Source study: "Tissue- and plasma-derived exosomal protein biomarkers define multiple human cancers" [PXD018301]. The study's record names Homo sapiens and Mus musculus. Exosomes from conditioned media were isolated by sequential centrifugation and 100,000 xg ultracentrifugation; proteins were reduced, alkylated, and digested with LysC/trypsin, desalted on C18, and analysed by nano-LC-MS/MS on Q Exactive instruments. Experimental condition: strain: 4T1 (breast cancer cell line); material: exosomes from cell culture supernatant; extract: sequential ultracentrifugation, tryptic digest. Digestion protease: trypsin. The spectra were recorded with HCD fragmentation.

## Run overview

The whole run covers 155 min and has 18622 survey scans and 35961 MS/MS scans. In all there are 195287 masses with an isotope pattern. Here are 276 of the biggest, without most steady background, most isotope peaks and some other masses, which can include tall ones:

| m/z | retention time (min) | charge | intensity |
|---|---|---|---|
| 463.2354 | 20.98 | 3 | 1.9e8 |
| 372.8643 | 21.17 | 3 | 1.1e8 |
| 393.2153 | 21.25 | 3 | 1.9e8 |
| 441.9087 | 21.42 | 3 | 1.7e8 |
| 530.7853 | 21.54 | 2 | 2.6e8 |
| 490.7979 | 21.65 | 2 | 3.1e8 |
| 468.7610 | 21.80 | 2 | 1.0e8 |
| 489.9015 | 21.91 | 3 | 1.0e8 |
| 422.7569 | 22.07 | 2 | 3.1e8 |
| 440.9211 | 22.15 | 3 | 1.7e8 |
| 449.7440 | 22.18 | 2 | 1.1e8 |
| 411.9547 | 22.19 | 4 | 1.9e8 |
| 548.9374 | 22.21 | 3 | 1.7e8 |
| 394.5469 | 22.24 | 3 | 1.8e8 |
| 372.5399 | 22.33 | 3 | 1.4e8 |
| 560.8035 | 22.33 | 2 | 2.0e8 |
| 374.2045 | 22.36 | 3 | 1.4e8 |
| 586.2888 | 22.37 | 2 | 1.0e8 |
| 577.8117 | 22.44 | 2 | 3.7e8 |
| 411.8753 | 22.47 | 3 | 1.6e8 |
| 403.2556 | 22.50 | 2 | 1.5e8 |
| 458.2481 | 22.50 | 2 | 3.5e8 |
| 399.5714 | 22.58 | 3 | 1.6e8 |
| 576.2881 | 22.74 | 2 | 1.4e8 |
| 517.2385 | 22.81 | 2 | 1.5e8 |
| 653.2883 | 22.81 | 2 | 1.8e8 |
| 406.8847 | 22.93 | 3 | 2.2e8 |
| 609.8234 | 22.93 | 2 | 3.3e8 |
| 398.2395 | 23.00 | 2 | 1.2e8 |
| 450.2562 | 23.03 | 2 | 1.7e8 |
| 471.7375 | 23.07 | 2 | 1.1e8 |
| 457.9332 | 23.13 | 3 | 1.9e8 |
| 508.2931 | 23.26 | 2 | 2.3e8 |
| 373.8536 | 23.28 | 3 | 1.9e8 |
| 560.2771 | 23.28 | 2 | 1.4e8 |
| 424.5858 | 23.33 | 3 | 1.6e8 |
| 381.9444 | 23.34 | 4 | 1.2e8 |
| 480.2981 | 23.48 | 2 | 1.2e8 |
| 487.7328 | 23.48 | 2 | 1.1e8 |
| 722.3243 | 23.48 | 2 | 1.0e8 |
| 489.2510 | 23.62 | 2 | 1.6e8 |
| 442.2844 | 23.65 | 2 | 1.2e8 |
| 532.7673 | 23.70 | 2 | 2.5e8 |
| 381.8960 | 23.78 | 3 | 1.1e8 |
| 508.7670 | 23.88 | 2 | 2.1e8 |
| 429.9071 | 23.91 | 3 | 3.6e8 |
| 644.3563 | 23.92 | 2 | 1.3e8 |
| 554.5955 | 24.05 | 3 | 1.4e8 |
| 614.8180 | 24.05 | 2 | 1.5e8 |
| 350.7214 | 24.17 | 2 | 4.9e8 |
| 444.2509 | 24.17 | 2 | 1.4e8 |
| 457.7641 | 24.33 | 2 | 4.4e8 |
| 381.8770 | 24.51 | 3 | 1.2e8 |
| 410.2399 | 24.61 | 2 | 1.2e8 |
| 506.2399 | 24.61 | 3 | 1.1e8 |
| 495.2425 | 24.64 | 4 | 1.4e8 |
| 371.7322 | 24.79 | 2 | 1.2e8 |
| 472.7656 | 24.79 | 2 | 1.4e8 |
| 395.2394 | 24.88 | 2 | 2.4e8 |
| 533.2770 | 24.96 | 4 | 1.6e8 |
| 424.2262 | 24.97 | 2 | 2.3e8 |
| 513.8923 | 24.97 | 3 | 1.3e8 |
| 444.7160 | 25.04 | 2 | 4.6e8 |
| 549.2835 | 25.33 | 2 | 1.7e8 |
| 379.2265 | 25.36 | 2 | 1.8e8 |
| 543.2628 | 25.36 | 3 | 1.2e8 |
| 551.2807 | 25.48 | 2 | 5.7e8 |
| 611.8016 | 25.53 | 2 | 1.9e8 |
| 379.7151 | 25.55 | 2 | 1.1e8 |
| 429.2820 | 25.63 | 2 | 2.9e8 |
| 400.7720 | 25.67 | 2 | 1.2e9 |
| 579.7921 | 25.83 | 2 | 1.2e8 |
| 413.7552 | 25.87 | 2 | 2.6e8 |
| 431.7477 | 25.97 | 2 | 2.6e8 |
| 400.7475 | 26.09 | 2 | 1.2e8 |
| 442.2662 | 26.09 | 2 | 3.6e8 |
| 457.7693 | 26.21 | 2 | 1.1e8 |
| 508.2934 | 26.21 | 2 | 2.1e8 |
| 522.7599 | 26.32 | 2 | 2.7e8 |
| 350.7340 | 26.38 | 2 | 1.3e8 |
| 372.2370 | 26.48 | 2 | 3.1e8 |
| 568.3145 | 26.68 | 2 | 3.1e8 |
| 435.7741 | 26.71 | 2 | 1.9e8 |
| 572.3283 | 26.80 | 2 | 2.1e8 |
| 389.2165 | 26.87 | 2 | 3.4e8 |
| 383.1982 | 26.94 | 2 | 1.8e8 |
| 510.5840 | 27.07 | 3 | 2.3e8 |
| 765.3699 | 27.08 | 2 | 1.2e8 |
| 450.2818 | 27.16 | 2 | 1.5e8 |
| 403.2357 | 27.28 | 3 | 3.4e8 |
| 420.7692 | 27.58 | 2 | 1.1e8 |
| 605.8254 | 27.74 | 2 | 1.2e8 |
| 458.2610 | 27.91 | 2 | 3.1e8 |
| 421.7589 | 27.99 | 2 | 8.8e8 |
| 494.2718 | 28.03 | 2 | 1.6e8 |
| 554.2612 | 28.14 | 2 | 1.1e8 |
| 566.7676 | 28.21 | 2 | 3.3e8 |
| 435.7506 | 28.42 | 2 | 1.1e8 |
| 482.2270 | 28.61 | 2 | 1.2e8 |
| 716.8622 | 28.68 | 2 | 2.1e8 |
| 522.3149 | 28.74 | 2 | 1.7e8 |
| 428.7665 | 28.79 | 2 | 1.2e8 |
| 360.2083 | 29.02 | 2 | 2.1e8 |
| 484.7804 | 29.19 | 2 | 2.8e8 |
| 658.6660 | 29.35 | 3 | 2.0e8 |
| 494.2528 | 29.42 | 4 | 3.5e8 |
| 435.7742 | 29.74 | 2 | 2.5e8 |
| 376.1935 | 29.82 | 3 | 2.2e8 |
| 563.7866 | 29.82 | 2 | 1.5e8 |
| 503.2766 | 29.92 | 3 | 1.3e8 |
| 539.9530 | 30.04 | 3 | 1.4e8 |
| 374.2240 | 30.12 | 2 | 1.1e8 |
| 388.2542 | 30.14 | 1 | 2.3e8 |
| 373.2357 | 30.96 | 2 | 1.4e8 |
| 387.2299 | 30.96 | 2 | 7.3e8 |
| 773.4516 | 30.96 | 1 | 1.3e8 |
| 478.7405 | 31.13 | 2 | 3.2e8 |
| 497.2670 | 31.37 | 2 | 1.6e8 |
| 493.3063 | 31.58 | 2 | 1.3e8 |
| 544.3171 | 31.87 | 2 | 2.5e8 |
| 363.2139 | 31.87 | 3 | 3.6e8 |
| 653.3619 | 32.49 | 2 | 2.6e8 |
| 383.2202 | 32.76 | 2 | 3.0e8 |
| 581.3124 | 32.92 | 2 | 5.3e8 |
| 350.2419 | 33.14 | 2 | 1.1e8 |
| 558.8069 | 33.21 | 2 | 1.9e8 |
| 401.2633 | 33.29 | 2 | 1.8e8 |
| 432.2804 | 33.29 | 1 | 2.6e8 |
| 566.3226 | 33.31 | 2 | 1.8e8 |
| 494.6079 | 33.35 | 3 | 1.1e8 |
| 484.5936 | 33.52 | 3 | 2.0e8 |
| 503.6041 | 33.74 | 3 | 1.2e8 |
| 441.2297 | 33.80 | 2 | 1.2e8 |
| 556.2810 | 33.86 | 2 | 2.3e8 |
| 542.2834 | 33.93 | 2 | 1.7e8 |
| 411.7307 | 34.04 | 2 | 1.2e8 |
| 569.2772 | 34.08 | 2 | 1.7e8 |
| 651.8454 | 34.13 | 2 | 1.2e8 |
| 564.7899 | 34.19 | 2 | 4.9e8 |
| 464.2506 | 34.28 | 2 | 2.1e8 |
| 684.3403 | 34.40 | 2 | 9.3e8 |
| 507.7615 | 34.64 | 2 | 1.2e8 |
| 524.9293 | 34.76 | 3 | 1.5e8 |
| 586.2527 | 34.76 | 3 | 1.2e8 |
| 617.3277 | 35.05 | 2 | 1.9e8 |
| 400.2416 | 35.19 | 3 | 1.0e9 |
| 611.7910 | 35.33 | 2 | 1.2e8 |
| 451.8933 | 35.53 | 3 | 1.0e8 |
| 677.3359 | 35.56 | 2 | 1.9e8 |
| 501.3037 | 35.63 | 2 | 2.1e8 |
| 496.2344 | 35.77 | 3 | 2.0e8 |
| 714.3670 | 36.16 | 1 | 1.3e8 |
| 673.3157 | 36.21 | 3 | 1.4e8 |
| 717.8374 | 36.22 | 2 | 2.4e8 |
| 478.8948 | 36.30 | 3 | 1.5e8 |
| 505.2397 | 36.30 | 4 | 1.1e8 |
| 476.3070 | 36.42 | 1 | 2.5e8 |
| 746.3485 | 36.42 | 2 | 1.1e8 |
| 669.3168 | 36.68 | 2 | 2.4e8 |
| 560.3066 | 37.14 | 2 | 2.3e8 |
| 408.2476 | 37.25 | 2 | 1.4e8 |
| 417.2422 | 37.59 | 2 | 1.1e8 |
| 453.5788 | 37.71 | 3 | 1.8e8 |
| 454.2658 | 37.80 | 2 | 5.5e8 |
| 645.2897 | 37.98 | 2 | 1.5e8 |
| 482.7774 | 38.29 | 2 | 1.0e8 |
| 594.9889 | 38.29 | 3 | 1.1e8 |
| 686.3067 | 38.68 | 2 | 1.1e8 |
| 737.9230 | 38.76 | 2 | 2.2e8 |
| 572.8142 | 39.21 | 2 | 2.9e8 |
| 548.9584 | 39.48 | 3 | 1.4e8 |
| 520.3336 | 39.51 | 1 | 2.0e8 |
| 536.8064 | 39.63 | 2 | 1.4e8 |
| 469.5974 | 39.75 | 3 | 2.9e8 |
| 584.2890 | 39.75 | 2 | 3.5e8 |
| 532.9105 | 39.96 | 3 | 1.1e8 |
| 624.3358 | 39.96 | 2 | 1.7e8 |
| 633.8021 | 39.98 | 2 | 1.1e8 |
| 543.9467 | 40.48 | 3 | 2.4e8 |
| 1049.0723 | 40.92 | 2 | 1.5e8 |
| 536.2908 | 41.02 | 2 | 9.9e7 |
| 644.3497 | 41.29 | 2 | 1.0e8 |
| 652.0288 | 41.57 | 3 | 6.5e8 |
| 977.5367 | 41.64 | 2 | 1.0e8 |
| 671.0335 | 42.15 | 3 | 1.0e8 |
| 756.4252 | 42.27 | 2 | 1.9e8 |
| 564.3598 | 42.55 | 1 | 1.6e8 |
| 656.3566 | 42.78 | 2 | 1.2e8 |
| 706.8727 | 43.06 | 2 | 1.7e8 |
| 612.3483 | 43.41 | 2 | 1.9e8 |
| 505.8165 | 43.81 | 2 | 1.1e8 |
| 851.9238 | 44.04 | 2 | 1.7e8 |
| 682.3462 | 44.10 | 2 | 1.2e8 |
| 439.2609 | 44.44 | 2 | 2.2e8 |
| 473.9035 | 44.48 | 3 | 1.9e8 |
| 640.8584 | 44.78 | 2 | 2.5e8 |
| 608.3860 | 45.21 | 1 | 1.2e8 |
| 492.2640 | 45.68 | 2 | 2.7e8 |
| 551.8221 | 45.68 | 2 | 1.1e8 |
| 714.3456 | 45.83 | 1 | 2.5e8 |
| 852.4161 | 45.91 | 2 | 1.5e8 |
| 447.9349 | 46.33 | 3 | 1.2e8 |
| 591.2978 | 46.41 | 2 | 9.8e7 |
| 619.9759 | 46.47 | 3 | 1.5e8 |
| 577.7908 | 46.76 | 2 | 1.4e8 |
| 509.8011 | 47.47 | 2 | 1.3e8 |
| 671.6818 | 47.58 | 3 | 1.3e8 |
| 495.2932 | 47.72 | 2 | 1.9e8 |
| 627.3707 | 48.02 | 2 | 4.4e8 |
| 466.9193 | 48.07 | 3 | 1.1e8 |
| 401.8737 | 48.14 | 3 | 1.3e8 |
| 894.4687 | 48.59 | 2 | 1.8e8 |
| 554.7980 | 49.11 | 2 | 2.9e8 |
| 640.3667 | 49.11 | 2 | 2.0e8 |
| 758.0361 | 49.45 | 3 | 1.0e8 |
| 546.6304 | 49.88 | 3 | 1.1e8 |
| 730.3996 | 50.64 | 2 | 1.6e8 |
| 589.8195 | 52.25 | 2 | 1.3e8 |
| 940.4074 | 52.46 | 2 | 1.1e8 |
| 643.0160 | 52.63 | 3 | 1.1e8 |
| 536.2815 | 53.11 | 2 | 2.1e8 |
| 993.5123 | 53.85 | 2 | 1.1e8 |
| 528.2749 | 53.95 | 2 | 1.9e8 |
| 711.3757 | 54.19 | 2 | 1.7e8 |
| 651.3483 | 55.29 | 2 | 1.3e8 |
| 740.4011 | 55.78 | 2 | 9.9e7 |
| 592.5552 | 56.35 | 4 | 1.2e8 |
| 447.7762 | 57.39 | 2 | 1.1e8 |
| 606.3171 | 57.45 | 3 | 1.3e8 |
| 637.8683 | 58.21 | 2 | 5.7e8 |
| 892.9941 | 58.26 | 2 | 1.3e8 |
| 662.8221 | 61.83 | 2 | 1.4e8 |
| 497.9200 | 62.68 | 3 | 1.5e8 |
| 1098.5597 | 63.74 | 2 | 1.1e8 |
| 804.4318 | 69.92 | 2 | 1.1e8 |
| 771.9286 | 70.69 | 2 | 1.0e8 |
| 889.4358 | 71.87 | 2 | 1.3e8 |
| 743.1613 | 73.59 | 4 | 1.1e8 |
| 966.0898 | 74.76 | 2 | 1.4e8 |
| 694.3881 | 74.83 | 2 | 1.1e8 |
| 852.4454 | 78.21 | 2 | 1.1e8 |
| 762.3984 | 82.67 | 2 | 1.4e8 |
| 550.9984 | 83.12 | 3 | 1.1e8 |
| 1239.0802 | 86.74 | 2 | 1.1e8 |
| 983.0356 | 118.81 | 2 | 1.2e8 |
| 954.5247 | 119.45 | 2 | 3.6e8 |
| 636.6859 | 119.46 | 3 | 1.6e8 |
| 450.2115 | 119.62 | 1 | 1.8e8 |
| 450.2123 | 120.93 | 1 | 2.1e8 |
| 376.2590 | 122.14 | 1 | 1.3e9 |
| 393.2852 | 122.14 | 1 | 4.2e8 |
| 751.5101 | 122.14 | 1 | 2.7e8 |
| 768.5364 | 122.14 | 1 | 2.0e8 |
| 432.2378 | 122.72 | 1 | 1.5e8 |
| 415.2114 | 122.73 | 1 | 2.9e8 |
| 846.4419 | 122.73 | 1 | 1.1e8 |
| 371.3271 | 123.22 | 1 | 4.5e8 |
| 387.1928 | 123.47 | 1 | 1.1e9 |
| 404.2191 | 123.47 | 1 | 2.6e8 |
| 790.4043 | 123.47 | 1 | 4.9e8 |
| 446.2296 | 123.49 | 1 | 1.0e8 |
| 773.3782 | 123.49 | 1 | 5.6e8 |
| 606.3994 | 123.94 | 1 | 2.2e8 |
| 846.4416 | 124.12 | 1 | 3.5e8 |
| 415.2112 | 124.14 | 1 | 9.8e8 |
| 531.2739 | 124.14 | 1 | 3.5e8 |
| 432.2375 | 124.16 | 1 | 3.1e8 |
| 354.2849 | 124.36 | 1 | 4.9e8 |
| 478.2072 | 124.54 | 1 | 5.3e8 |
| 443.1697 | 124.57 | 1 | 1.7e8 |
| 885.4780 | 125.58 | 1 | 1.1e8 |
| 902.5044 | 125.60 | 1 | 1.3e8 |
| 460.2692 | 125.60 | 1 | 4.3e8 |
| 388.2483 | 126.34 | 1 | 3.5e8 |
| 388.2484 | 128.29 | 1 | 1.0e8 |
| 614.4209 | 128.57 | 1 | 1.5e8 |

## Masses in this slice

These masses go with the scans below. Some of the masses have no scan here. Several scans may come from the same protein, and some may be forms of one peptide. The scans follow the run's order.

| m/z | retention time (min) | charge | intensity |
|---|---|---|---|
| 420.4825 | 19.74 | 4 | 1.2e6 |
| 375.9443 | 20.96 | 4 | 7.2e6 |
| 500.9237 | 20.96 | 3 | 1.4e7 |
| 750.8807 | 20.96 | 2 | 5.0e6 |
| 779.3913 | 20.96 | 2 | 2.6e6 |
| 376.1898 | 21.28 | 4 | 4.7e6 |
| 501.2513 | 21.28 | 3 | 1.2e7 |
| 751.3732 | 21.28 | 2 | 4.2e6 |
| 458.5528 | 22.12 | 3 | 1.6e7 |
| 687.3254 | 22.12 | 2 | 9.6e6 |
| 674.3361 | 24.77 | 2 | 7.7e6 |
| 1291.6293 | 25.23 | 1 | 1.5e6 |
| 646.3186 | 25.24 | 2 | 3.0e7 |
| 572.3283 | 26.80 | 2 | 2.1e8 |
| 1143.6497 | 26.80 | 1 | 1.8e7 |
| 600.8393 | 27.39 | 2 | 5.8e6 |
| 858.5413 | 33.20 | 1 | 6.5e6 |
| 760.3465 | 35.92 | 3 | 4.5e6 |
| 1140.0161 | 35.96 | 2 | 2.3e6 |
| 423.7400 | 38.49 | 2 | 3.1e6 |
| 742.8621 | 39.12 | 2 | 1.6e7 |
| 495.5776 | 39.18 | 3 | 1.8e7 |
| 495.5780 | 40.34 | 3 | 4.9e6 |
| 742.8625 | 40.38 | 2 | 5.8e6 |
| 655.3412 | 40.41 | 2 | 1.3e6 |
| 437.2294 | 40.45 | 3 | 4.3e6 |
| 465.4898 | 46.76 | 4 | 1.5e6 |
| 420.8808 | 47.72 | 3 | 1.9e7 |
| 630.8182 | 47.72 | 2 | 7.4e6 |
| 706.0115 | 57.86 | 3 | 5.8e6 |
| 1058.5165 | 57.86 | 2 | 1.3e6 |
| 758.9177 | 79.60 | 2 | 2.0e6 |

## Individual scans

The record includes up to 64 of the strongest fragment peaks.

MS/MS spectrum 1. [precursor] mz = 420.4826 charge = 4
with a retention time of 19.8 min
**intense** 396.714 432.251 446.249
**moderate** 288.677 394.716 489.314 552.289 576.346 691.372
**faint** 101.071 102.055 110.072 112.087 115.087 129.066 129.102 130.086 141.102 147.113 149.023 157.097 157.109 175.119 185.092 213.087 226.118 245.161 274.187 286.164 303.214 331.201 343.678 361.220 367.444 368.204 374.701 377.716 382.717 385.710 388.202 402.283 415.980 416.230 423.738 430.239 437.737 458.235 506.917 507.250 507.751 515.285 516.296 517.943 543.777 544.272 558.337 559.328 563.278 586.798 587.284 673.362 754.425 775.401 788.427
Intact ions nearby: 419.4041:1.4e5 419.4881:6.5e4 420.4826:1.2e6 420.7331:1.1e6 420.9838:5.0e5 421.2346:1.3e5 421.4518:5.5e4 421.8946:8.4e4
First choice: RHRPSTGVPDSSVRK 99%
From: 1-phosphatidylinositol 4,5-bisphosphate phosphodiesterase beta-3 (Plcb3, P51432)
Peak assignments: y1 = 147.113, y2 = 303.214, y3 = 402.283, y4 = 489.314, y4^2 = 245.161, y5 = 576.346, y5^2 = 288.677, y6 = 691.372, y7 = 788.427, y7^2 = 394.716, b6^2 = 368.204, b7^2 = 396.714, b8^2 = 446.249, b10^2 = 552.289, y1-H2O = 129.102, y1-NH3 = 130.086, y5-H2O = 558.337, y6-H2O = 673.362, y7-H2O^2 = 385.710, b7-NH3 = 775.401, b7-NH3^2 = 388.202, b8-NH3^2 = 437.737, b10-NH3^2 = 543.777, b11-H2O^2 = 586.798, precursor-H2O^4 = 415.980, precursor-NH3^4 = 416.230, internal GV = 157.097, internal PS = 185.092, internal PD = 213.087, internal SSVR = 430.239, imm. H = 110.072, imm. R-NH3 = 112.087

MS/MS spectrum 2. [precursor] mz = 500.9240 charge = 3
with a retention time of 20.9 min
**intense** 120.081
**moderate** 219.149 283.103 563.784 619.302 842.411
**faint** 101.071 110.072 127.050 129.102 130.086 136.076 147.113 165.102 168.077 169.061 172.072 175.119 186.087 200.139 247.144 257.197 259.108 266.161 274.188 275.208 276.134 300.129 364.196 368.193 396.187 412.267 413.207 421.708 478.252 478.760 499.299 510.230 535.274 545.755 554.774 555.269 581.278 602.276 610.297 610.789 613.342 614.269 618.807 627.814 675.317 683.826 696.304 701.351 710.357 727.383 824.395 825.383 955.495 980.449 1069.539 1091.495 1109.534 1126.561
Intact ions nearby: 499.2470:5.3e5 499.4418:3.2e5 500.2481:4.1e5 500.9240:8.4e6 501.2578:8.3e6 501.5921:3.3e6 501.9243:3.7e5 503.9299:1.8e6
First choice: VFQGNLDNNSHKK 99%
From: Lactadherin (Mfge8, P21956)
Peak assignments: y1 = 147.113, y2 = 275.208, y3 = 412.267, y4 = 499.299, y5 = 613.342, y6 = 727.383, y6^2 = 364.196, y7 = 842.411, y7^2 = 421.708, y8 = 955.495, y8^2 = 478.252, y9 = 1069.539, y9^2 = 535.274, y10 = 1126.561, y10^2 = 563.784, y11^2 = 627.814, y12^2 = 701.351, b2 = 247.144, y1-H2O = 129.102, y1-NH3 = 130.086, y2-H2O = 257.197, y6-NH3 = 710.357, y7-H2O = 824.395, y7-NH3 = 825.383, y10-NH3 = 1109.534, y10-H2O^2 = 554.774, y10-NH3^2 = 555.269, y11-H2O^2 = 618.807, y11-NH3^2 = 619.302, a2 = 219.149, internal GN = 172.072, internal QG = 186.087, internal HK = 266.161, internal FQ = 276.134, internal QGN = 300.129, imm. Q = 101.071, imm. H = 110.072, imm. F = 120.081

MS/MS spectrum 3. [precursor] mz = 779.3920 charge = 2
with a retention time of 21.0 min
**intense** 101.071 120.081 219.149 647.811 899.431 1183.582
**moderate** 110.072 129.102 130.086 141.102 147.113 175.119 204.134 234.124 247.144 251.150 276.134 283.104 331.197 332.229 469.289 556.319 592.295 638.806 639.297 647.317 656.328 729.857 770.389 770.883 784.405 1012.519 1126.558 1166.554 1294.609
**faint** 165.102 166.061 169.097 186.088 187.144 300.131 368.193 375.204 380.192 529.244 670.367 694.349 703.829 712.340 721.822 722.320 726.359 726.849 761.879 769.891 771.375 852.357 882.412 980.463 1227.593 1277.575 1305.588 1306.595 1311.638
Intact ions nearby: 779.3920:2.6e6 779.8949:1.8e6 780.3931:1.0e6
Compared with scan 2, the neutral mass is about 57.02 Da heavier. Recurring here: that scan's b2 and y1. Shifted by that mass: that scan's y2 to 332.229, y3 to 469.289, y4 to 556.319, y5 to 670.367, y6 to 784.405.
First choice: VFQGNLDNNSHK[Carbamidomethyl]K 70%
From: Lactadherin (Mfge8, P21956), if the peptide is right
Peak assignments: y1 = 147.113, y2 = 332.229, y3 = 469.289, y4 = 556.319, y5 = 670.367, y6 = 784.405, y7 = 899.431, y8 = 1012.519, y9 = 1126.558, y10 = 1183.582, y10^2 = 592.295, y11 = 1311.638, y11^2 = 656.328, y12^2 = 729.857, b2 = 247.144, b3 = 375.204, y1-H2O = 129.102, y1-NH3 = 130.086, y7-NH3 = 882.412, y10-NH3 = 1166.554, y11-NH3 = 1294.609, y11-H2O^2 = 647.317, y11-NH3^2 = 647.811, b5-NH3 = 529.244, a2 = 219.149, precursor-H2O^2 = 770.389, precursor-NH3^2 = 770.883, internal QG = 186.088, internal FQ = 276.134, internal QGN = 300.131, imm. Q = 101.071, imm. H = 110.072, imm. F = 120.081

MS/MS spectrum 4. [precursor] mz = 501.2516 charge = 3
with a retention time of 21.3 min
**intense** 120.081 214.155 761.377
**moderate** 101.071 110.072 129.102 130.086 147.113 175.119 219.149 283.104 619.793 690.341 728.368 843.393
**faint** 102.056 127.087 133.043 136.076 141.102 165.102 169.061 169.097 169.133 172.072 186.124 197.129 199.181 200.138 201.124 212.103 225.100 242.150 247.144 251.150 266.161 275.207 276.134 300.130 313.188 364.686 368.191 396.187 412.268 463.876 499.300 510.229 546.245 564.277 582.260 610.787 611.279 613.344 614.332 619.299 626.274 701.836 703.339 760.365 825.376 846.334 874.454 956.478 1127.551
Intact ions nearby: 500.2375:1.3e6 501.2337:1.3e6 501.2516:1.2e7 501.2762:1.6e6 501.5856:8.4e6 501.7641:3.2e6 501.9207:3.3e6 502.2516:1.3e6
Relative to scan 2, this peptide measures about 0.98 Da heavier. The peaks in common include scan 2's b2, y1, y2, y3, y4 and y5. Moved by the same mass, divided by the ion's charge: that scan's y6 to 728.368, y6^2 to 364.686, y7 to 843.393, y8 to 956.478, y10 to 1127.551.
First choice: VFQGNLDN[Deamidated]NSHKK 70%; else VFQGNLDNN[Deamidated]SHKK 25%
Localization is not certain.
From: Lactadherin (Mfge8, P21956)
Peak assignments (top candidate): y1 = 147.113, y2 = 275.207, y3 = 412.268, y4 = 499.300, y5 = 613.344, y6 = 728.368, y6^2 = 364.686, y7 = 843.393, y8 = 956.478, y10 = 1127.551, y10^2 = 564.277, y12^2 = 701.836, b2 = 247.144, y1-H2O = 129.102, y1-NH3 = 130.086, y7-H2O = 825.376, y11-H2O^2 = 619.299, y11-NH3^2 = 619.793, a2 = 219.149, internal GN = 172.072, internal SH = 225.100, internal HK = 266.161, internal FQ = 276.134, internal QGN = 300.130, imm. Q = 101.071, imm. H = 110.072, imm. F = 120.081

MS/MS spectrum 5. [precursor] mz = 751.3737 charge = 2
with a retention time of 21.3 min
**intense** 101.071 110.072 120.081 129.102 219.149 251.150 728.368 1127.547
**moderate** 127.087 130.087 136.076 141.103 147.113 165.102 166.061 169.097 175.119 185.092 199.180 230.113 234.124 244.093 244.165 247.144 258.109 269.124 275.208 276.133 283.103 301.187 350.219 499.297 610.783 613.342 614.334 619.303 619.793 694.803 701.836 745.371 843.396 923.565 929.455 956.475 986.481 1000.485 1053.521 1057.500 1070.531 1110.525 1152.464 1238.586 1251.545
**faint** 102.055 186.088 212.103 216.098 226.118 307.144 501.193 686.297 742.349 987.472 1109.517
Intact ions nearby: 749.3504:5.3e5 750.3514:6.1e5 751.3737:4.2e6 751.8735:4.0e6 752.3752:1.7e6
Compared with scan 2, the neutral mass is about 0.98 Da heavier. Shared peaks include that scan's b2, y1, y2, y4 and y5. Moved by the same mass: that scan's y6 to 728.368, y7 to 843.396, y8 to 956.475, y9 to 1070.531, y10 to 1127.547.
First choice: VFQGNLDN[Deamidated]NSHKK 90%; else VFQGNLDNN[Deamidated]SHKK 10%
Localization is not certain.
From: Lactadherin (Mfge8, P21956)
Peak assignments (top candidate): y1 = 147.113, y2 = 275.208, y4 = 499.297, y5 = 613.342, y6 = 728.368, y7 = 843.396, y8 = 956.475, y9 = 1070.531, y10 = 1127.547, y12^2 = 701.836, b2 = 247.144, y1-H2O = 129.102, y1-NH3 = 130.087, y10-NH3 = 1110.525, y11-NH3 = 1238.586, y11-H2O^2 = 619.303, y11-NH3^2 = 619.793, a2 = 219.149, internal QG = 186.088, internal FQ = 276.133, imm. Q = 101.071, imm. H = 110.072, imm. F = 120.081

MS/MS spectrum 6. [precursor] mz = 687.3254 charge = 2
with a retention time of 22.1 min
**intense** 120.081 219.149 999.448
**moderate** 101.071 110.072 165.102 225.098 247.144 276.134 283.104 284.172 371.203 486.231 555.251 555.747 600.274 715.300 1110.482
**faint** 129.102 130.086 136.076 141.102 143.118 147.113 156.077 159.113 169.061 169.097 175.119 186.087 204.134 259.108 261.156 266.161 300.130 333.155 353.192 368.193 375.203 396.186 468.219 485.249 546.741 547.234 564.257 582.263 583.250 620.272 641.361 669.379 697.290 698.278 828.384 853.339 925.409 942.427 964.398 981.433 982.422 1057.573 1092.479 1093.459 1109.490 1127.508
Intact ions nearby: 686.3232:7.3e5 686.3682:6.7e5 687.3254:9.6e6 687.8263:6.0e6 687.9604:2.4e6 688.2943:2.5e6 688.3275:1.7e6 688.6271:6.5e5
Compared with scan 5, this peptide measures about 128.10 Da lighter. The peaks in common include that scan's b2 and y1. Moved by the same mass: that scan's y4 to 371.203 (y3 here), y6 to 600.274 (y5 here), y7 to 715.300 (y6 here), y8 to 828.384 (y7 here), y9 to 942.427 (y8 here).
First choice: VFQGNLDNN[Deamidated]SHK 90%; else VFQGNLDN[Deamidated]NSHK 10%
Localization is not certain.
From: Lactadherin (Mfge8, P21956)
Peak assignments (top candidate): y1 = 147.113, y2 = 284.172, y3 = 371.203, y4 = 486.231, y5 = 600.274, y6 = 715.300, y7 = 828.384, y8 = 942.427, y9 = 999.448, y10 = 1127.508, y10^2 = 564.257, b2 = 247.144, b3 = 375.203, y1-H2O = 129.102, y1-NH3 = 130.086, y2-H2O = 266.161, y3-H2O = 353.192, y4-H2O = 468.219, y5-H2O = 582.263, y5-NH3 = 583.250, y6-H2O = 697.290, y6-NH3 = 698.278, y8-NH3 = 925.409, y9-H2O = 981.433, y9-NH3 = 982.422, y10-H2O = 1109.490, y10-NH3 = 1110.482, y10-H2O^2 = 555.251, y10-NH3^2 = 555.747, a2 = 219.149, internal QG = 186.087, internal SH = 225.098, internal FQ = 276.134, internal QGN = 300.130, internal FQG = 333.155, imm. Q = 101.071, imm. H = 110.072, imm. F = 120.081

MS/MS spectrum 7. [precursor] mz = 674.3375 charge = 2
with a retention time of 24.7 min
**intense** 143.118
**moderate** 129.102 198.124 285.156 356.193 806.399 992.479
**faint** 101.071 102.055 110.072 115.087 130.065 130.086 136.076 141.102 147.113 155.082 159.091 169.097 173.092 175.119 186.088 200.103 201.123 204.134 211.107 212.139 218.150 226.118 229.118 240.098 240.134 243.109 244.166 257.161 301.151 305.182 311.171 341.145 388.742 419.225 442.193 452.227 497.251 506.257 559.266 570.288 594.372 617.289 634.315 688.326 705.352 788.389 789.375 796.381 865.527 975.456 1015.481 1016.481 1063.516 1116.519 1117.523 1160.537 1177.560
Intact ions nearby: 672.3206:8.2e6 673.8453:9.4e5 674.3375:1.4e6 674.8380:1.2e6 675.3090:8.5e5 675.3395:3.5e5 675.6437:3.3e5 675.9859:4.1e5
First choice: [Carbamidomethyl]-INAWTAQSNSAK 85%
From: Lactadherin (Mfge8, P21956)
Peak assignments: y1 = 147.113, y2 = 218.150, y3 = 305.182, y4 = 419.225, y5 = 506.257, y6 = 634.315, y7 = 705.352, y8 = 806.399, y9 = 992.479, y10 = 1063.516, y11 = 1177.560, b2 = 285.156, b3 = 356.193, y1-H2O = 129.102, y1-NH3 = 130.086, y2-NH3 = 201.123, y6-NH3 = 617.289, y7-NH3 = 688.326, y8-H2O = 788.389, y8-NH3 = 789.375, y9-NH3 = 975.456, y11-NH3 = 1160.537, a1 = 143.118, a2 = 257.161, internal TA-H2O = 155.082, internal TA = 173.092, internal NA = 186.088, internal AQ = 200.103, internal TAQ = 301.151, imm. Q = 101.071, imm. W = 159.091

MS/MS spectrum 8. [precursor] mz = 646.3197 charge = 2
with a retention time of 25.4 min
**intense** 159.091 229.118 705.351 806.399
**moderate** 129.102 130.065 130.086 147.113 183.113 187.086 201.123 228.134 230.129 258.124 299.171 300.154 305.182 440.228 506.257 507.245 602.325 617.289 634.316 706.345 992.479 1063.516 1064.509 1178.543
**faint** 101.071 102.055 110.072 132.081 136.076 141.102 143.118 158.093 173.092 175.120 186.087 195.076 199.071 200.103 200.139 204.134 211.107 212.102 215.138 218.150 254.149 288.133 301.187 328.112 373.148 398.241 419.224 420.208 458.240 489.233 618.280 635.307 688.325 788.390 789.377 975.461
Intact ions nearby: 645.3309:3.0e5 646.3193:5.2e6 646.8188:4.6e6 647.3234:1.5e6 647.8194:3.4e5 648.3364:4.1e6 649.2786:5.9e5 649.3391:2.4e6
Compared with scan 7, the neutral mass is about 56.04 Da lighter. The peaks in common include scan 7's y3, y4, y5, y6, y7, y8, y9 and y10. Moved by the same mass: scan 7's b2 to 229.118, b3 to 300.154.
First choice: IN[Deamidated]AWTAQSNSAK 95%
From: Lactadherin (Mfge8, P21956)
Peak assignments: y1 = 147.113, y2 = 218.150, y3 = 305.182, y4 = 419.224, y5 = 506.257, y6 = 634.316, y7 = 705.351, y8 = 806.399, y9 = 992.479, y10 = 1063.516, y11 = 1178.543, b2 = 229.118, b3 = 300.154, y1-H2O = 129.102, y1-NH3 = 130.086, y2-H2O = 200.139, y5-NH3 = 489.233, y6-NH3 = 617.289, y7-NH3 = 688.325, y8-H2O = 788.390, y8-NH3 = 789.377, y9-NH3 = 975.461, b2-H2O = 211.107, a2 = 201.123, internal TA = 173.092, internal AQ = 200.103, internal AW-CO = 230.129, internal AW = 258.124, internal WT = 288.133, internal N[Deamidated]AW = 373.148, imm. Q = 101.071, imm. W = 159.091

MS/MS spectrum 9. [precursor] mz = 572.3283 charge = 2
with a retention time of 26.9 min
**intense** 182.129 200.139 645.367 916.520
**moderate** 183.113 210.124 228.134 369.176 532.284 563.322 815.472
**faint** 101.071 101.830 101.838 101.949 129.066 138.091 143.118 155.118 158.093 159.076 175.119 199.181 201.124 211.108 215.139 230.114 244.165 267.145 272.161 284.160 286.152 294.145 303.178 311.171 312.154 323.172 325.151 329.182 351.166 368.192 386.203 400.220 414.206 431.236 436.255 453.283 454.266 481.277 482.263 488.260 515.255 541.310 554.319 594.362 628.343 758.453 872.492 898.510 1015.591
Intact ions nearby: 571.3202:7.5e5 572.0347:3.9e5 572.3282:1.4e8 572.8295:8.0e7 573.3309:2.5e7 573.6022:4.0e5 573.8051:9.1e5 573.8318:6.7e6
First choice: QVTGIITQGAR 99%
From: Lactadherin (Mfge8, P21956)
Peak assignments: y1 = 175.119, y3 = 303.178, y4 = 431.236, y5 = 532.284, y6 = 645.367, y7 = 758.453, y8 = 815.472, y9 = 916.520, y10 = 1015.591, b2 = 228.134, b3 = 329.182, b4 = 386.203, y1-NH3 = 158.093, y3-NH3 = 286.152, y4-NH3 = 414.206, y5-NH3 = 515.255, y6-NH3 = 628.343, b2-H2O = 210.124, b2-NH3 = 211.108, b3-H2O = 311.171, b3-NH3 = 312.154, b4-H2O = 368.192, b4-NH3 = 369.176, b5-H2O = 481.277, b5-NH3 = 482.263, b6-H2O = 594.362, a1 = 101.071, a2 = 200.139, precursor-H2O^2 = 563.322, internal GA = 129.066, internal TG = 159.076, internal VT-H2O = 183.113, internal VT = 201.124, internal IT = 215.139, internal TQ = 230.114, internal TGI = 272.161, internal ITQG = 400.220

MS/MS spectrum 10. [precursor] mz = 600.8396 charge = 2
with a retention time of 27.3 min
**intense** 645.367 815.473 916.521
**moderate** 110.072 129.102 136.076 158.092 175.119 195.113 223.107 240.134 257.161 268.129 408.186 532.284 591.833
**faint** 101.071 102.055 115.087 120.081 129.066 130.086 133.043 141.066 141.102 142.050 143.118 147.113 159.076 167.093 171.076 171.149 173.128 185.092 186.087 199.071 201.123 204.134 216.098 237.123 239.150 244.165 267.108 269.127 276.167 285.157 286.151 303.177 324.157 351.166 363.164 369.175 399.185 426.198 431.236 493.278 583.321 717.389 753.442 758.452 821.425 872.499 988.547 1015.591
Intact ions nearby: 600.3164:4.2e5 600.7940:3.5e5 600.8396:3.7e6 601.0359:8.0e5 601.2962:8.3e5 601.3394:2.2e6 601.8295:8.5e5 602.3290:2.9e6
Against scan 9, this peptide measures about 57.02 Da heavier. Recurring here: that scan's y3, y4, y5, y6, y7, y8, y9 and y10. Shifted by that mass: scan 9's b2 to 285.157.
First choice: [Carbamidomethyl]-QVTGIITQGAR 85%
From: Lactadherin (Mfge8, P21956)
Peak assignments: y1 = 175.119, y3 = 303.177, y4 = 431.236, y5 = 532.284, y6 = 645.367, y7 = 758.452, y8 = 815.473, y9 = 916.521, y10 = 1015.591, b1 = 186.087, b2 = 285.157, y3-NH3 = 286.151, b2-NH3 = 268.129, b3-NH3 = 369.175, b4-NH3 = 426.198, a1 = 158.092, a2 = 257.161, precursor-H2O^2 = 591.833, internal GA = 129.066, internal TG-H2O = 141.066, internal TG = 159.076, internal VT-CO = 173.128, internal VT = 201.123, imm. Q = 101.071

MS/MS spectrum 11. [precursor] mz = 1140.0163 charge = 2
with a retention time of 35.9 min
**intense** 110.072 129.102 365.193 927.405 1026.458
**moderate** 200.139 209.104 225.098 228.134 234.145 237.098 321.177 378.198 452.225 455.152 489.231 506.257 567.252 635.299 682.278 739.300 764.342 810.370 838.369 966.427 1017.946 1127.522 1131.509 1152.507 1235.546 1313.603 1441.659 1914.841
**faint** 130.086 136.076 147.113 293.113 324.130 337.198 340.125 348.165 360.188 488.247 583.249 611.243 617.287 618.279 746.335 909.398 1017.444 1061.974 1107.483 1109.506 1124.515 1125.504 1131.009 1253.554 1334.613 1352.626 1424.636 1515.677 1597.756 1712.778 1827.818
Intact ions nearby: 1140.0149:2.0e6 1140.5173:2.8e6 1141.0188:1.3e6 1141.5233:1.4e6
First choice: [Carbamidomethyl]-VAHSDDGVQWTVYEEQGSSK 85%
From: Lactadherin (Mfge8, P21956)
Peak assignments: y1 = 147.113, y2 = 234.145, y3 = 321.177, y4 = 378.198, y5 = 506.257, y6 = 635.299, y7 = 764.342, y8 = 927.405, y10 = 1127.522, y11 = 1313.603, y12 = 1441.659, y14 = 1597.756, y15 = 1712.778, y16 = 1827.818, y17 = 1914.841, y19^2 = 1061.974, b2 = 228.134, b3 = 365.193, b4 = 452.225, b5 = 567.252, b6 = 682.278, b7 = 739.300, b8 = 838.369, b9 = 966.427, b10 = 1152.507, b11 = 1253.554, b12 = 1352.626, b13 = 1515.677, y1-NH3 = 130.086, y4-H2O = 360.188, y5-H2O = 488.247, y5-NH3 = 489.231, y6-H2O = 617.287, y6-NH3 = 618.279, y7-H2O = 746.335, y8-H2O = 909.398, y10-H2O = 1109.506, y12-NH3 = 1424.636, y18-H2O^2 = 1017.444, y18-NH3^2 = 1017.946, b11-H2O = 1235.546, b12-H2O = 1334.613, a1 = 129.102, a2 = 200.139, a3 = 337.198, a8 = 810.370, a10 = 1124.515, precursor-H2O^2 = 1131.009, precursor-NH3^2 = 1131.509, internal AH = 209.104, internal HS = 225.098, internal YE = 293.113, internal HSD = 340.125, internal HSDD = 455.152, imm. H = 110.072, imm. Y = 136.076

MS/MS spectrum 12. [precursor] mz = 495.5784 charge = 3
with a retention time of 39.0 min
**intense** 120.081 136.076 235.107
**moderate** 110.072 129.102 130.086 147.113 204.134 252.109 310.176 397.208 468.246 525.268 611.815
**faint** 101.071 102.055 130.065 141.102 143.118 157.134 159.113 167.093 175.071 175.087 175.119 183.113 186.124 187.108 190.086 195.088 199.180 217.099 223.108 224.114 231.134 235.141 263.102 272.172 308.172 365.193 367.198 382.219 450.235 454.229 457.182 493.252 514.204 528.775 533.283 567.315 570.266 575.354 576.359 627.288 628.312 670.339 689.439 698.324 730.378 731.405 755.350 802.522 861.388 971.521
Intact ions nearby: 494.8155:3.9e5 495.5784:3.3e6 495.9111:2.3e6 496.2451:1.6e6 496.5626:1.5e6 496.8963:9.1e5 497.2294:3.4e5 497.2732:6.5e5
First choice: DFGH[Carbamidomethyl]IQYVASYK 70%
From: Lactadherin (Mfge8, P21956), if the peptide is right
Peak assignments: y1 = 147.113, y2 = 310.176, y3 = 397.208, y4 = 468.246, y5 = 567.315, y6 = 730.378, y8 = 971.521, y10^2 = 611.815, b2 = 263.102, b4 = 514.204, b5 = 627.288, b6 = 755.350, y1-H2O = 129.102, y1-NH3 = 130.086, y4-H2O = 450.235, a2 = 235.107, internal GH[Carbamidomethyl]-CO = 224.114, internal GH[Carbamidomethyl] = 252.109, internal H[Carbamidomethyl]I = 308.172, internal GH[Carbamidomethyl]I = 365.193, internal GH[Carbamidomethyl]IQ = 493.252, imm. Q = 101.071, imm. H = 110.072, imm. F = 120.081, imm. Y = 136.076

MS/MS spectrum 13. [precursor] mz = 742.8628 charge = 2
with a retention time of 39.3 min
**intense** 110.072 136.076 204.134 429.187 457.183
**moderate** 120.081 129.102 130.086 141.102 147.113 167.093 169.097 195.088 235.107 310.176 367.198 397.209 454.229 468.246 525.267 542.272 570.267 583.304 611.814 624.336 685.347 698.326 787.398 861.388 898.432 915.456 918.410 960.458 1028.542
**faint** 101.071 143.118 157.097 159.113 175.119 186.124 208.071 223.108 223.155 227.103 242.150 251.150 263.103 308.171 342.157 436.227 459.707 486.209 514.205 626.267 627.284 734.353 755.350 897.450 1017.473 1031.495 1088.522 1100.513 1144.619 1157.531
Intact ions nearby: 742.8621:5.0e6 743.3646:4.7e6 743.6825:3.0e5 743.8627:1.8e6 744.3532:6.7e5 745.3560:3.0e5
First choice: unknown

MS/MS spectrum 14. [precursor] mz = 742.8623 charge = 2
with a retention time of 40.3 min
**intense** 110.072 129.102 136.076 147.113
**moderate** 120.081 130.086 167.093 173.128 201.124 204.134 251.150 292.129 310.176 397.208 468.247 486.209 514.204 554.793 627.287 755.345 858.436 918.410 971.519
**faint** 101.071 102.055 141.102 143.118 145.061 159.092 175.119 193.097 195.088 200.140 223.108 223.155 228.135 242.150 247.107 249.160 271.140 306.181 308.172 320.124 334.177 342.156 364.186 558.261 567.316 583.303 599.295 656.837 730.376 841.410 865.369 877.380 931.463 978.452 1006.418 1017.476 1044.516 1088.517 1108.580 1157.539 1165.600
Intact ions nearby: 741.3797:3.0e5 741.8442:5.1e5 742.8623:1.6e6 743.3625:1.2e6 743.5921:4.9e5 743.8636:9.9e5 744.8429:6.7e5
First choice: [Carbamidomethyl]-DFGHIQYVASYK 70%; else D[Carbamidomethyl]FGHIQYVASYK 20%
Localization is not certain.
From: Lactadherin (Mfge8, P21956)
Peak assignments (top candidate): y1 = 147.113, y2 = 310.176, y3 = 397.208, y4 = 468.247, y5 = 567.316, y6 = 730.376, y7 = 858.436, y8 = 971.519, y9 = 1108.580, y9^2 = 554.793, y10 = 1165.600, y10^2 = 583.303, y11^2 = 656.837, b2 = 320.124, b4 = 514.204, b5 = 627.287, b6 = 755.345, b7 = 918.410, b8 = 1017.476, b9 = 1088.517, y1-H2O = 129.102, y1-NH3 = 130.086, y7-NH3 = 841.410, b10-H2O = 1157.539, a1 = 145.061, a2 = 292.129, a4 = 486.209, a5 = 599.295, internal GH-CO = 167.093, internal GH = 195.088, internal HI-CO = 223.155, internal IQ = 242.150, internal HI = 251.150, internal GHI = 308.172, internal YVA = 334.177, internal FGH = 342.156, imm. Q = 101.071, imm. H = 110.072, imm. F = 120.081, imm. Y = 136.076

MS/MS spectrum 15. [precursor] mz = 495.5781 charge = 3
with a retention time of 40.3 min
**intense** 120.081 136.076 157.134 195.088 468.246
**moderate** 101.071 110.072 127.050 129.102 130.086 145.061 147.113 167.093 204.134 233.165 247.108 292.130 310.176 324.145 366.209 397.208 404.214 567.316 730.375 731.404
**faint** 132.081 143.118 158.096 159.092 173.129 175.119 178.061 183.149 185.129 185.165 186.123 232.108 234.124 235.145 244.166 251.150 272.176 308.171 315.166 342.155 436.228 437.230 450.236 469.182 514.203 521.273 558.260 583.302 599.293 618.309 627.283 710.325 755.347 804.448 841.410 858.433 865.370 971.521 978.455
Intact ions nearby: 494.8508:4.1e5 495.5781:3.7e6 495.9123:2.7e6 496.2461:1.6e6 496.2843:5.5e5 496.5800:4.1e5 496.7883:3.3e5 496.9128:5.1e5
First choice: [Carbamidomethyl]-DFGHIQYVASYK 35%; else DFGH[Carbamidomethyl]IQYVASYK 25%; else D[Carbamidomethyl]FGHIQYVASYK 10%
Localization is not certain.
From: Lactadherin (Mfge8, P21956), if the peptide is right
Peak assignments (top candidate): y1 = 147.113, y2 = 310.176, y3 = 397.208, y4 = 468.246, y5 = 567.316, y6 = 730.375, y7 = 858.433, y8 = 971.521, y10^2 = 583.302, b4 = 514.203, b5 = 627.283, b6 = 755.347, y1-H2O = 129.102, y1-NH3 = 130.086, y4-H2O = 450.236, y7-NH3 = 841.410, a1 = 145.061, a2 = 292.130, a5 = 599.293, internal GH-CO = 167.093, internal GH = 195.088, internal HI = 251.150, internal GHI = 308.171, internal FGH = 342.155, internal GHIQ = 436.228, imm. Q = 101.071, imm. H = 110.072, imm. F = 120.081, imm. Y = 136.076

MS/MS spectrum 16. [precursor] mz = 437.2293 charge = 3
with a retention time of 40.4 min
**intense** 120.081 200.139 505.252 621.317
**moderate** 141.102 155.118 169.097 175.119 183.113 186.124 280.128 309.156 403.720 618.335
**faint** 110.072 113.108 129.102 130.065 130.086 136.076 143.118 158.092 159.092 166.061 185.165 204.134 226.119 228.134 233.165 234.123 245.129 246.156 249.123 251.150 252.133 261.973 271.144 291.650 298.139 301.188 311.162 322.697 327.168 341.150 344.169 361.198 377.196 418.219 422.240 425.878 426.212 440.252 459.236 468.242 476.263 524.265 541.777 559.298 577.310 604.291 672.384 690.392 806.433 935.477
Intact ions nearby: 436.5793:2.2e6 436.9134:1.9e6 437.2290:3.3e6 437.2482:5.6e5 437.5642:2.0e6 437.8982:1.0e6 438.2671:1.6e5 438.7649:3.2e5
First choice: NIFEK[Carbamidomethyl]PFMAR 90%
From: Lactadherin (Mfge8, P21956)
Peak assignments: y1 = 175.119, y2 = 246.156, y3 = 377.196, y4 = 524.265, y5 = 621.317, y5^2 = 311.162, y6 = 806.433, y6^2 = 403.720, y7 = 935.477, y7^2 = 468.242, y8^2 = 541.777, b2 = 228.134, y1-NH3 = 158.092, y5-NH3 = 604.291, y7-H2O^2 = 459.236, a2 = 200.139, internal PF = 245.129, imm. F = 120.081

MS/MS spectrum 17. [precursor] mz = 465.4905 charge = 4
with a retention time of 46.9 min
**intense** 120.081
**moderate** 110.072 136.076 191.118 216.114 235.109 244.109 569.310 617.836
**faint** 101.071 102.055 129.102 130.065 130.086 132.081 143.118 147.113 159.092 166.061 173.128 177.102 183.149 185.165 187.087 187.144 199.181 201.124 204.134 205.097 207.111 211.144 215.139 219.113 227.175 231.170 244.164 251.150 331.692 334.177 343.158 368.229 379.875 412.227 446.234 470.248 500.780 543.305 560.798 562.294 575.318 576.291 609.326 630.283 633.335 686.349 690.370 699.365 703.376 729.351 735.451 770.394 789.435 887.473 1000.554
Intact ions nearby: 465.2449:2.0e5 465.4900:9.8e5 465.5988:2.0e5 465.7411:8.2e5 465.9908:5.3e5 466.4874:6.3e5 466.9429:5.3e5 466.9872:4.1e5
First choice: AFGWYPHLGRLDNQGK 99%
From: Lactadherin (Mfge8, P21956)
Peak assignments: y1 = 147.113, y2 = 204.134, y4 = 446.234, y8 = 887.473, y9 = 1000.554, y9^2 = 500.780, y10^2 = 569.310, y10^3 = 379.875, y11^2 = 617.836, y11^3 = 412.227, y12^2 = 699.365, b2 = 219.113, y1-H2O = 129.102, y1-NH3 = 130.086, y10-NH3^2 = 560.798, y11-NH3^2 = 609.326, a2 = 191.118, internal FG-CO = 177.102, internal FG = 205.097, internal GW-CO = 216.114, internal GW = 244.109, internal HL = 251.150, internal LDN = 343.158, imm. Q = 101.071, imm. H = 110.072, imm. F = 120.081, imm. Y = 136.076, imm. W = 159.092

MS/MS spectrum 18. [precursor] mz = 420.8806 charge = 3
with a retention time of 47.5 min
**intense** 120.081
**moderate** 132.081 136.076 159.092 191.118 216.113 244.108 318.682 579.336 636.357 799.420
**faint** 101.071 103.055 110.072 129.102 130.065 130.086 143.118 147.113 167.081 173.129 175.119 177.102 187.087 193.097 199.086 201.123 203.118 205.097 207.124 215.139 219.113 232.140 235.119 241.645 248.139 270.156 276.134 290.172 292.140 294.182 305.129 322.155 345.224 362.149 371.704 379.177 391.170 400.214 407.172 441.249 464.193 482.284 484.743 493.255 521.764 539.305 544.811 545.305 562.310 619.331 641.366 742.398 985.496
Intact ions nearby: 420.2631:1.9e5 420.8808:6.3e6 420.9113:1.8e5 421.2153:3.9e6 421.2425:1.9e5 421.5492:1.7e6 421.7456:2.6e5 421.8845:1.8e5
Relative to scan 17, the neutral mass is about 598.31 Da lighter. Shared peaks include scan 17's b2. Shifted by that mass, divided by the ion's charge: that scan's y10^2 to 270.156 (y4^2 here), y11^2 to 318.682 (y5^2 here), y12^2 to 400.214 (y6^2 here).
First choice: AFGWYPH[Carbamidomethyl]LGR 70%
From: Lactadherin (Mfge8, P21956), if the peptide is right
Peak assignments: y1 = 175.119, y2 = 232.140, y3 = 345.224, y4 = 539.305, y4^2 = 270.156, y5 = 636.357, y5^2 = 318.682, y6 = 799.420, y6^2 = 400.214, y7 = 985.496, y7^2 = 493.255, y8^2 = 521.764, b2 = 219.113, b3 = 276.134, y5-NH3 = 619.331, y7-NH3^2 = 484.743, a2 = 191.118, a3 = 248.139, internal FG-CO = 177.102, internal FG = 205.097, internal GW-CO = 216.113, internal GW = 244.108, internal PH[Carbamidomethyl] = 292.140, internal GWY = 407.172, imm. H = 110.072, imm. F = 120.081, imm. Y = 136.076, imm. W = 159.092

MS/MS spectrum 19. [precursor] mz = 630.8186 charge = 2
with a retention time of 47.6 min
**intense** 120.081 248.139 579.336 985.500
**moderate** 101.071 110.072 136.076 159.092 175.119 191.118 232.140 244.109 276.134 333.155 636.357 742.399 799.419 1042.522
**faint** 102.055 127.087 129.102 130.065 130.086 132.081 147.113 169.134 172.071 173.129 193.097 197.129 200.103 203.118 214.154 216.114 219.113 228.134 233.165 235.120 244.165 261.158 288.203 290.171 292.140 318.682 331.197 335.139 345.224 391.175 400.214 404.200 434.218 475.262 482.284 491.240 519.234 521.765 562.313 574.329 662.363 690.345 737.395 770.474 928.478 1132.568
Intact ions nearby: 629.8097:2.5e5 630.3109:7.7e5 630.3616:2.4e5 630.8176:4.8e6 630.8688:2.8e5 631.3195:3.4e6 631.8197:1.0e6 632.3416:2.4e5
First choice: [Carbamidomethyl]-AFGWYPHLGR 60%
From: Lactadherin (Mfge8, P21956), if the peptide is right
Peak assignments: y1 = 175.119, y2 = 232.140, y3 = 345.224, y4 = 482.284, y5 = 579.336, y5^2 = 290.171, y6 = 742.399, y7 = 928.478, y8 = 985.500, y9 = 1132.568, b2 = 276.134, b3 = 333.155, b4 = 519.234, y5-NH3 = 562.313, a1 = 101.071, a2 = 248.139, a4 = 491.240, internal GW-CO = 216.114, internal PH = 235.120, internal GW = 244.109, internal FGW = 391.175, imm. H = 110.072, imm. F = 120.081, imm. Y = 136.076, imm. W = 159.092

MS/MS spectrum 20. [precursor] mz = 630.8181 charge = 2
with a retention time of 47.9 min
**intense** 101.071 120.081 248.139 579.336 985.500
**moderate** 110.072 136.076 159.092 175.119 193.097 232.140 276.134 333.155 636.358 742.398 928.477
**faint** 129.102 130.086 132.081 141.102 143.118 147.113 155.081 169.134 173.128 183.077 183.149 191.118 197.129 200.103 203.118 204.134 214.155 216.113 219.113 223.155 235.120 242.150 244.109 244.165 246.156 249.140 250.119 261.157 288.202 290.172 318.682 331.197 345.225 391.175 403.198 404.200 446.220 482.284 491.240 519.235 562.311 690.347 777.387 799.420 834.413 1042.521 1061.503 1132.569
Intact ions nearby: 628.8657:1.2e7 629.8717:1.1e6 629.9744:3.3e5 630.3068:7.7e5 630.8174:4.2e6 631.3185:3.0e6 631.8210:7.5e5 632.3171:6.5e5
First choice: [Carbamidomethyl]-AFGWYPHLGR 90%
From: Lactadherin (Mfge8, P21956)
Peak assignments: y1 = 175.119, y2 = 232.140, y3 = 345.225, y4 = 482.284, y5 = 579.336, y5^2 = 290.172, y6 = 742.398, y7 = 928.477, y8 = 985.500, y9 = 1132.569, b2 = 276.134, b3 = 333.155, b4 = 519.235, y5-NH3 = 562.311, a1 = 101.071, a2 = 248.139, a4 = 491.240, internal GW-CO = 216.113, internal PH = 235.120, internal GW = 244.109, internal FGW = 391.175, imm. H = 110.072, imm. F = 120.081, imm. Y = 136.076, imm. W = 159.092

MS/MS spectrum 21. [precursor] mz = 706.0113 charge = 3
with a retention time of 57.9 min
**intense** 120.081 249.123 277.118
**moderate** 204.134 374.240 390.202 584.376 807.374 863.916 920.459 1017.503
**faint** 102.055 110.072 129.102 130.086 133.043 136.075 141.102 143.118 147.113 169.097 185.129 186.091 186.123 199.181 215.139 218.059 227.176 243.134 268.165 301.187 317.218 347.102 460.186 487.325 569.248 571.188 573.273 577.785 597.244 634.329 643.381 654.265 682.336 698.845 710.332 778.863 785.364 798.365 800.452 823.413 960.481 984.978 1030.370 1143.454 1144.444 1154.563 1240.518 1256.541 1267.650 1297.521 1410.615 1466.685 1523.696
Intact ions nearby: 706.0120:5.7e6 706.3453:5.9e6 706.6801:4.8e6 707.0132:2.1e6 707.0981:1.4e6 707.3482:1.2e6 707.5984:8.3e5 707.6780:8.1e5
First choice: no peptide assigned

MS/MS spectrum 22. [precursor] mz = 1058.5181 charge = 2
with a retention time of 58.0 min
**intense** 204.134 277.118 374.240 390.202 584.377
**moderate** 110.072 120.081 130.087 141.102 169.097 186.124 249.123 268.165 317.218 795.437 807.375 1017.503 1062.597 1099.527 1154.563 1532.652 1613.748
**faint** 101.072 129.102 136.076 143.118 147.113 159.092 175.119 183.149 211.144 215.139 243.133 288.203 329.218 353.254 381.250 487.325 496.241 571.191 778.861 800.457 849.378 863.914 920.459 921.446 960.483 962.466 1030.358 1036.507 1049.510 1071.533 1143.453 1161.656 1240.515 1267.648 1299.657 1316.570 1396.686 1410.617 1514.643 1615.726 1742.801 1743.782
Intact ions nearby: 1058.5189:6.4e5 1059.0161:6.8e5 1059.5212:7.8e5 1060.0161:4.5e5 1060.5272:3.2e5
First choice: not identified

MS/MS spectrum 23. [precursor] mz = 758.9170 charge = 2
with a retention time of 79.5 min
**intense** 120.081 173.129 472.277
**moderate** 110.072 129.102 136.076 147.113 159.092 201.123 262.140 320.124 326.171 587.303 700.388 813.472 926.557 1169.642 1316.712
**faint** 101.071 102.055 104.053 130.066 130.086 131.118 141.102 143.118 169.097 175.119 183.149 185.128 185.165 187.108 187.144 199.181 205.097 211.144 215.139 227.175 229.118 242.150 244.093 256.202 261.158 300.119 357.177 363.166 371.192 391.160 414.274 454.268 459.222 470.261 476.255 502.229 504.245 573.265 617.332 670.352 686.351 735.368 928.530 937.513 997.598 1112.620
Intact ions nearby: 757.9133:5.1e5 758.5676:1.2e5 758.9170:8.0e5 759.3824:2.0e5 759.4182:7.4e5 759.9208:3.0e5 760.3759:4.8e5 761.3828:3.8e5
First choice: SIFGDALLIDPLDK 99%
From: 1-phosphatidylinositol 4,5-bisphosphate phosphodiesterase beta-3 (Plcb3, P51432)
Peak assignments: y1 = 147.113, y2 = 262.140, y4 = 472.277, y5 = 587.303, y6 = 700.388, y7 = 813.472, y8 = 926.557, y9 = 997.598, y10 = 1112.620, y11 = 1169.642, y12 = 1316.712, b2 = 201.123, y1-H2O = 129.102, y1-NH3 = 130.086, y4-H2O = 454.268, b5-H2O = 502.229, b6-H2O = 573.265, b7-H2O = 686.351, a2 = 173.129, internal PL-CO = 183.149, internal AL = 185.128, internal LL-CO = 199.181, internal FG = 205.097, internal PL = 211.144, internal LL = 227.175, internal ID = 229.118, internal GDA = 244.093, internal IF = 261.158, internal FGD = 320.124, internal IDP = 326.171, internal GDAL = 357.177, internal FGDA = 391.160, imm. F = 120.081

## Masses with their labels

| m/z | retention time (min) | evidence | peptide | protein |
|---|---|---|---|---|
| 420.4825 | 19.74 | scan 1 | RHRPSTGVPDSSVRK | Plcb3 |
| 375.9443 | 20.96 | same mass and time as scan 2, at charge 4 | VFQGNLDNNSHKK | Mfge8 |
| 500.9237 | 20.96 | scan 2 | VFQGNLDNNSHKK | Mfge8 |
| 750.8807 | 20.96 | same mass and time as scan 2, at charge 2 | VFQGNLDNNSHKK | Mfge8 |
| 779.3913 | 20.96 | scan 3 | VFQGNLDNNSHK[Carbamidomethyl]K (uncertain) | Mfge8, if the peptide is right |
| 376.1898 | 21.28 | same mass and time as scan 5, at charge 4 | VFQGNLDN[Deamidated]NSHKK (site uncertain) | Mfge8 |
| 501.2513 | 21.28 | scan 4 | VFQGNLDN[Deamidated]NSHKK (site uncertain) | Mfge8 |
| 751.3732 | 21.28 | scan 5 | VFQGNLDN[Deamidated]NSHKK (site uncertain) | Mfge8 |
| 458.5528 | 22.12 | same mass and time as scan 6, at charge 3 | VFQGNLDNN[Deamidated]SHK (site uncertain) | Mfge8 |
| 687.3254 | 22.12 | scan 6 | VFQGNLDNN[Deamidated]SHK (site uncertain) | Mfge8 |
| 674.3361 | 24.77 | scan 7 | [Carbamidomethyl]-INAWTAQSNSAK | Mfge8 |
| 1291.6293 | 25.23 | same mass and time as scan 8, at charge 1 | IN[Deamidated]AWTAQSNSAK | Mfge8 |
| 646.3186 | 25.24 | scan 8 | IN[Deamidated]AWTAQSNSAK | Mfge8 |
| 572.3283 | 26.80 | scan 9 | QVTGIITQGAR | Mfge8 |
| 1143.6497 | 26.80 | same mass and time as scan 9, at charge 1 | QVTGIITQGAR | Mfge8 |
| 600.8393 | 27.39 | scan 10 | [Carbamidomethyl]-QVTGIITQGAR | Mfge8 |
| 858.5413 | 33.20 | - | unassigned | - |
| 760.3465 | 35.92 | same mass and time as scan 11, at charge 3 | [Carbamidomethyl]-VAHSDDGVQWTVYEEQGSSK | Mfge8 |
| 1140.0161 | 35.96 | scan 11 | [Carbamidomethyl]-VAHSDDGVQWTVYEEQGSSK | Mfge8 |
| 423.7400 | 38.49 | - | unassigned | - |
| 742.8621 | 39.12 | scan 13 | unassigned | - |
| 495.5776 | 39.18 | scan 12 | DFGH[Carbamidomethyl]IQYVASYK (uncertain) | Mfge8, if the peptide is right |
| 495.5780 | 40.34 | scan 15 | [Carbamidomethyl]-DFGHIQYVASYK (only a guess) | Mfge8, if the peptide is right |
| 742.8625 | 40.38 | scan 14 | [Carbamidomethyl]-DFGHIQYVASYK (site uncertain) | Mfge8 |
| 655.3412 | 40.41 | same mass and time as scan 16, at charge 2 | NIFEK[Carbamidomethyl]PFMAR | Mfge8 |
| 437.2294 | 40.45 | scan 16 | NIFEK[Carbamidomethyl]PFMAR | Mfge8 |
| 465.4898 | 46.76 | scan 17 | AFGWYPHLGRLDNQGK | Mfge8 |
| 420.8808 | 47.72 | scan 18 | AFGWYPH[Carbamidomethyl]LGR (uncertain) | Mfge8, if the peptide is right |
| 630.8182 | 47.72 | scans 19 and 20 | [Carbamidomethyl]-AFGWYPHLGR | Mfge8 |
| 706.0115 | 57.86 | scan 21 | unassigned | - |
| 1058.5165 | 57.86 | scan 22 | unassigned | - |
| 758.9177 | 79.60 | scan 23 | SIFGDALLIDPLDK | Plcb3 |

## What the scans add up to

- Scans 1 and 23: 2 peptides of 1-phosphatidylinositol 4,5-bisphosphate phosphodiesterase beta-3 (Plcb3, P51432). These scans cover residues 431-444 and 470-484 of its 1234 residues.
- Scans 2, 4, 5, 6, 7, 8, 9, 10, 11, 14, 16, 17 and 20: 9 peptides of Lactadherin (Mfge8, P21956). These scans cover residues 337-364 and 376-441 of its 463 residues. Scans 3, 12, 15, 18 and 19 may belong here too.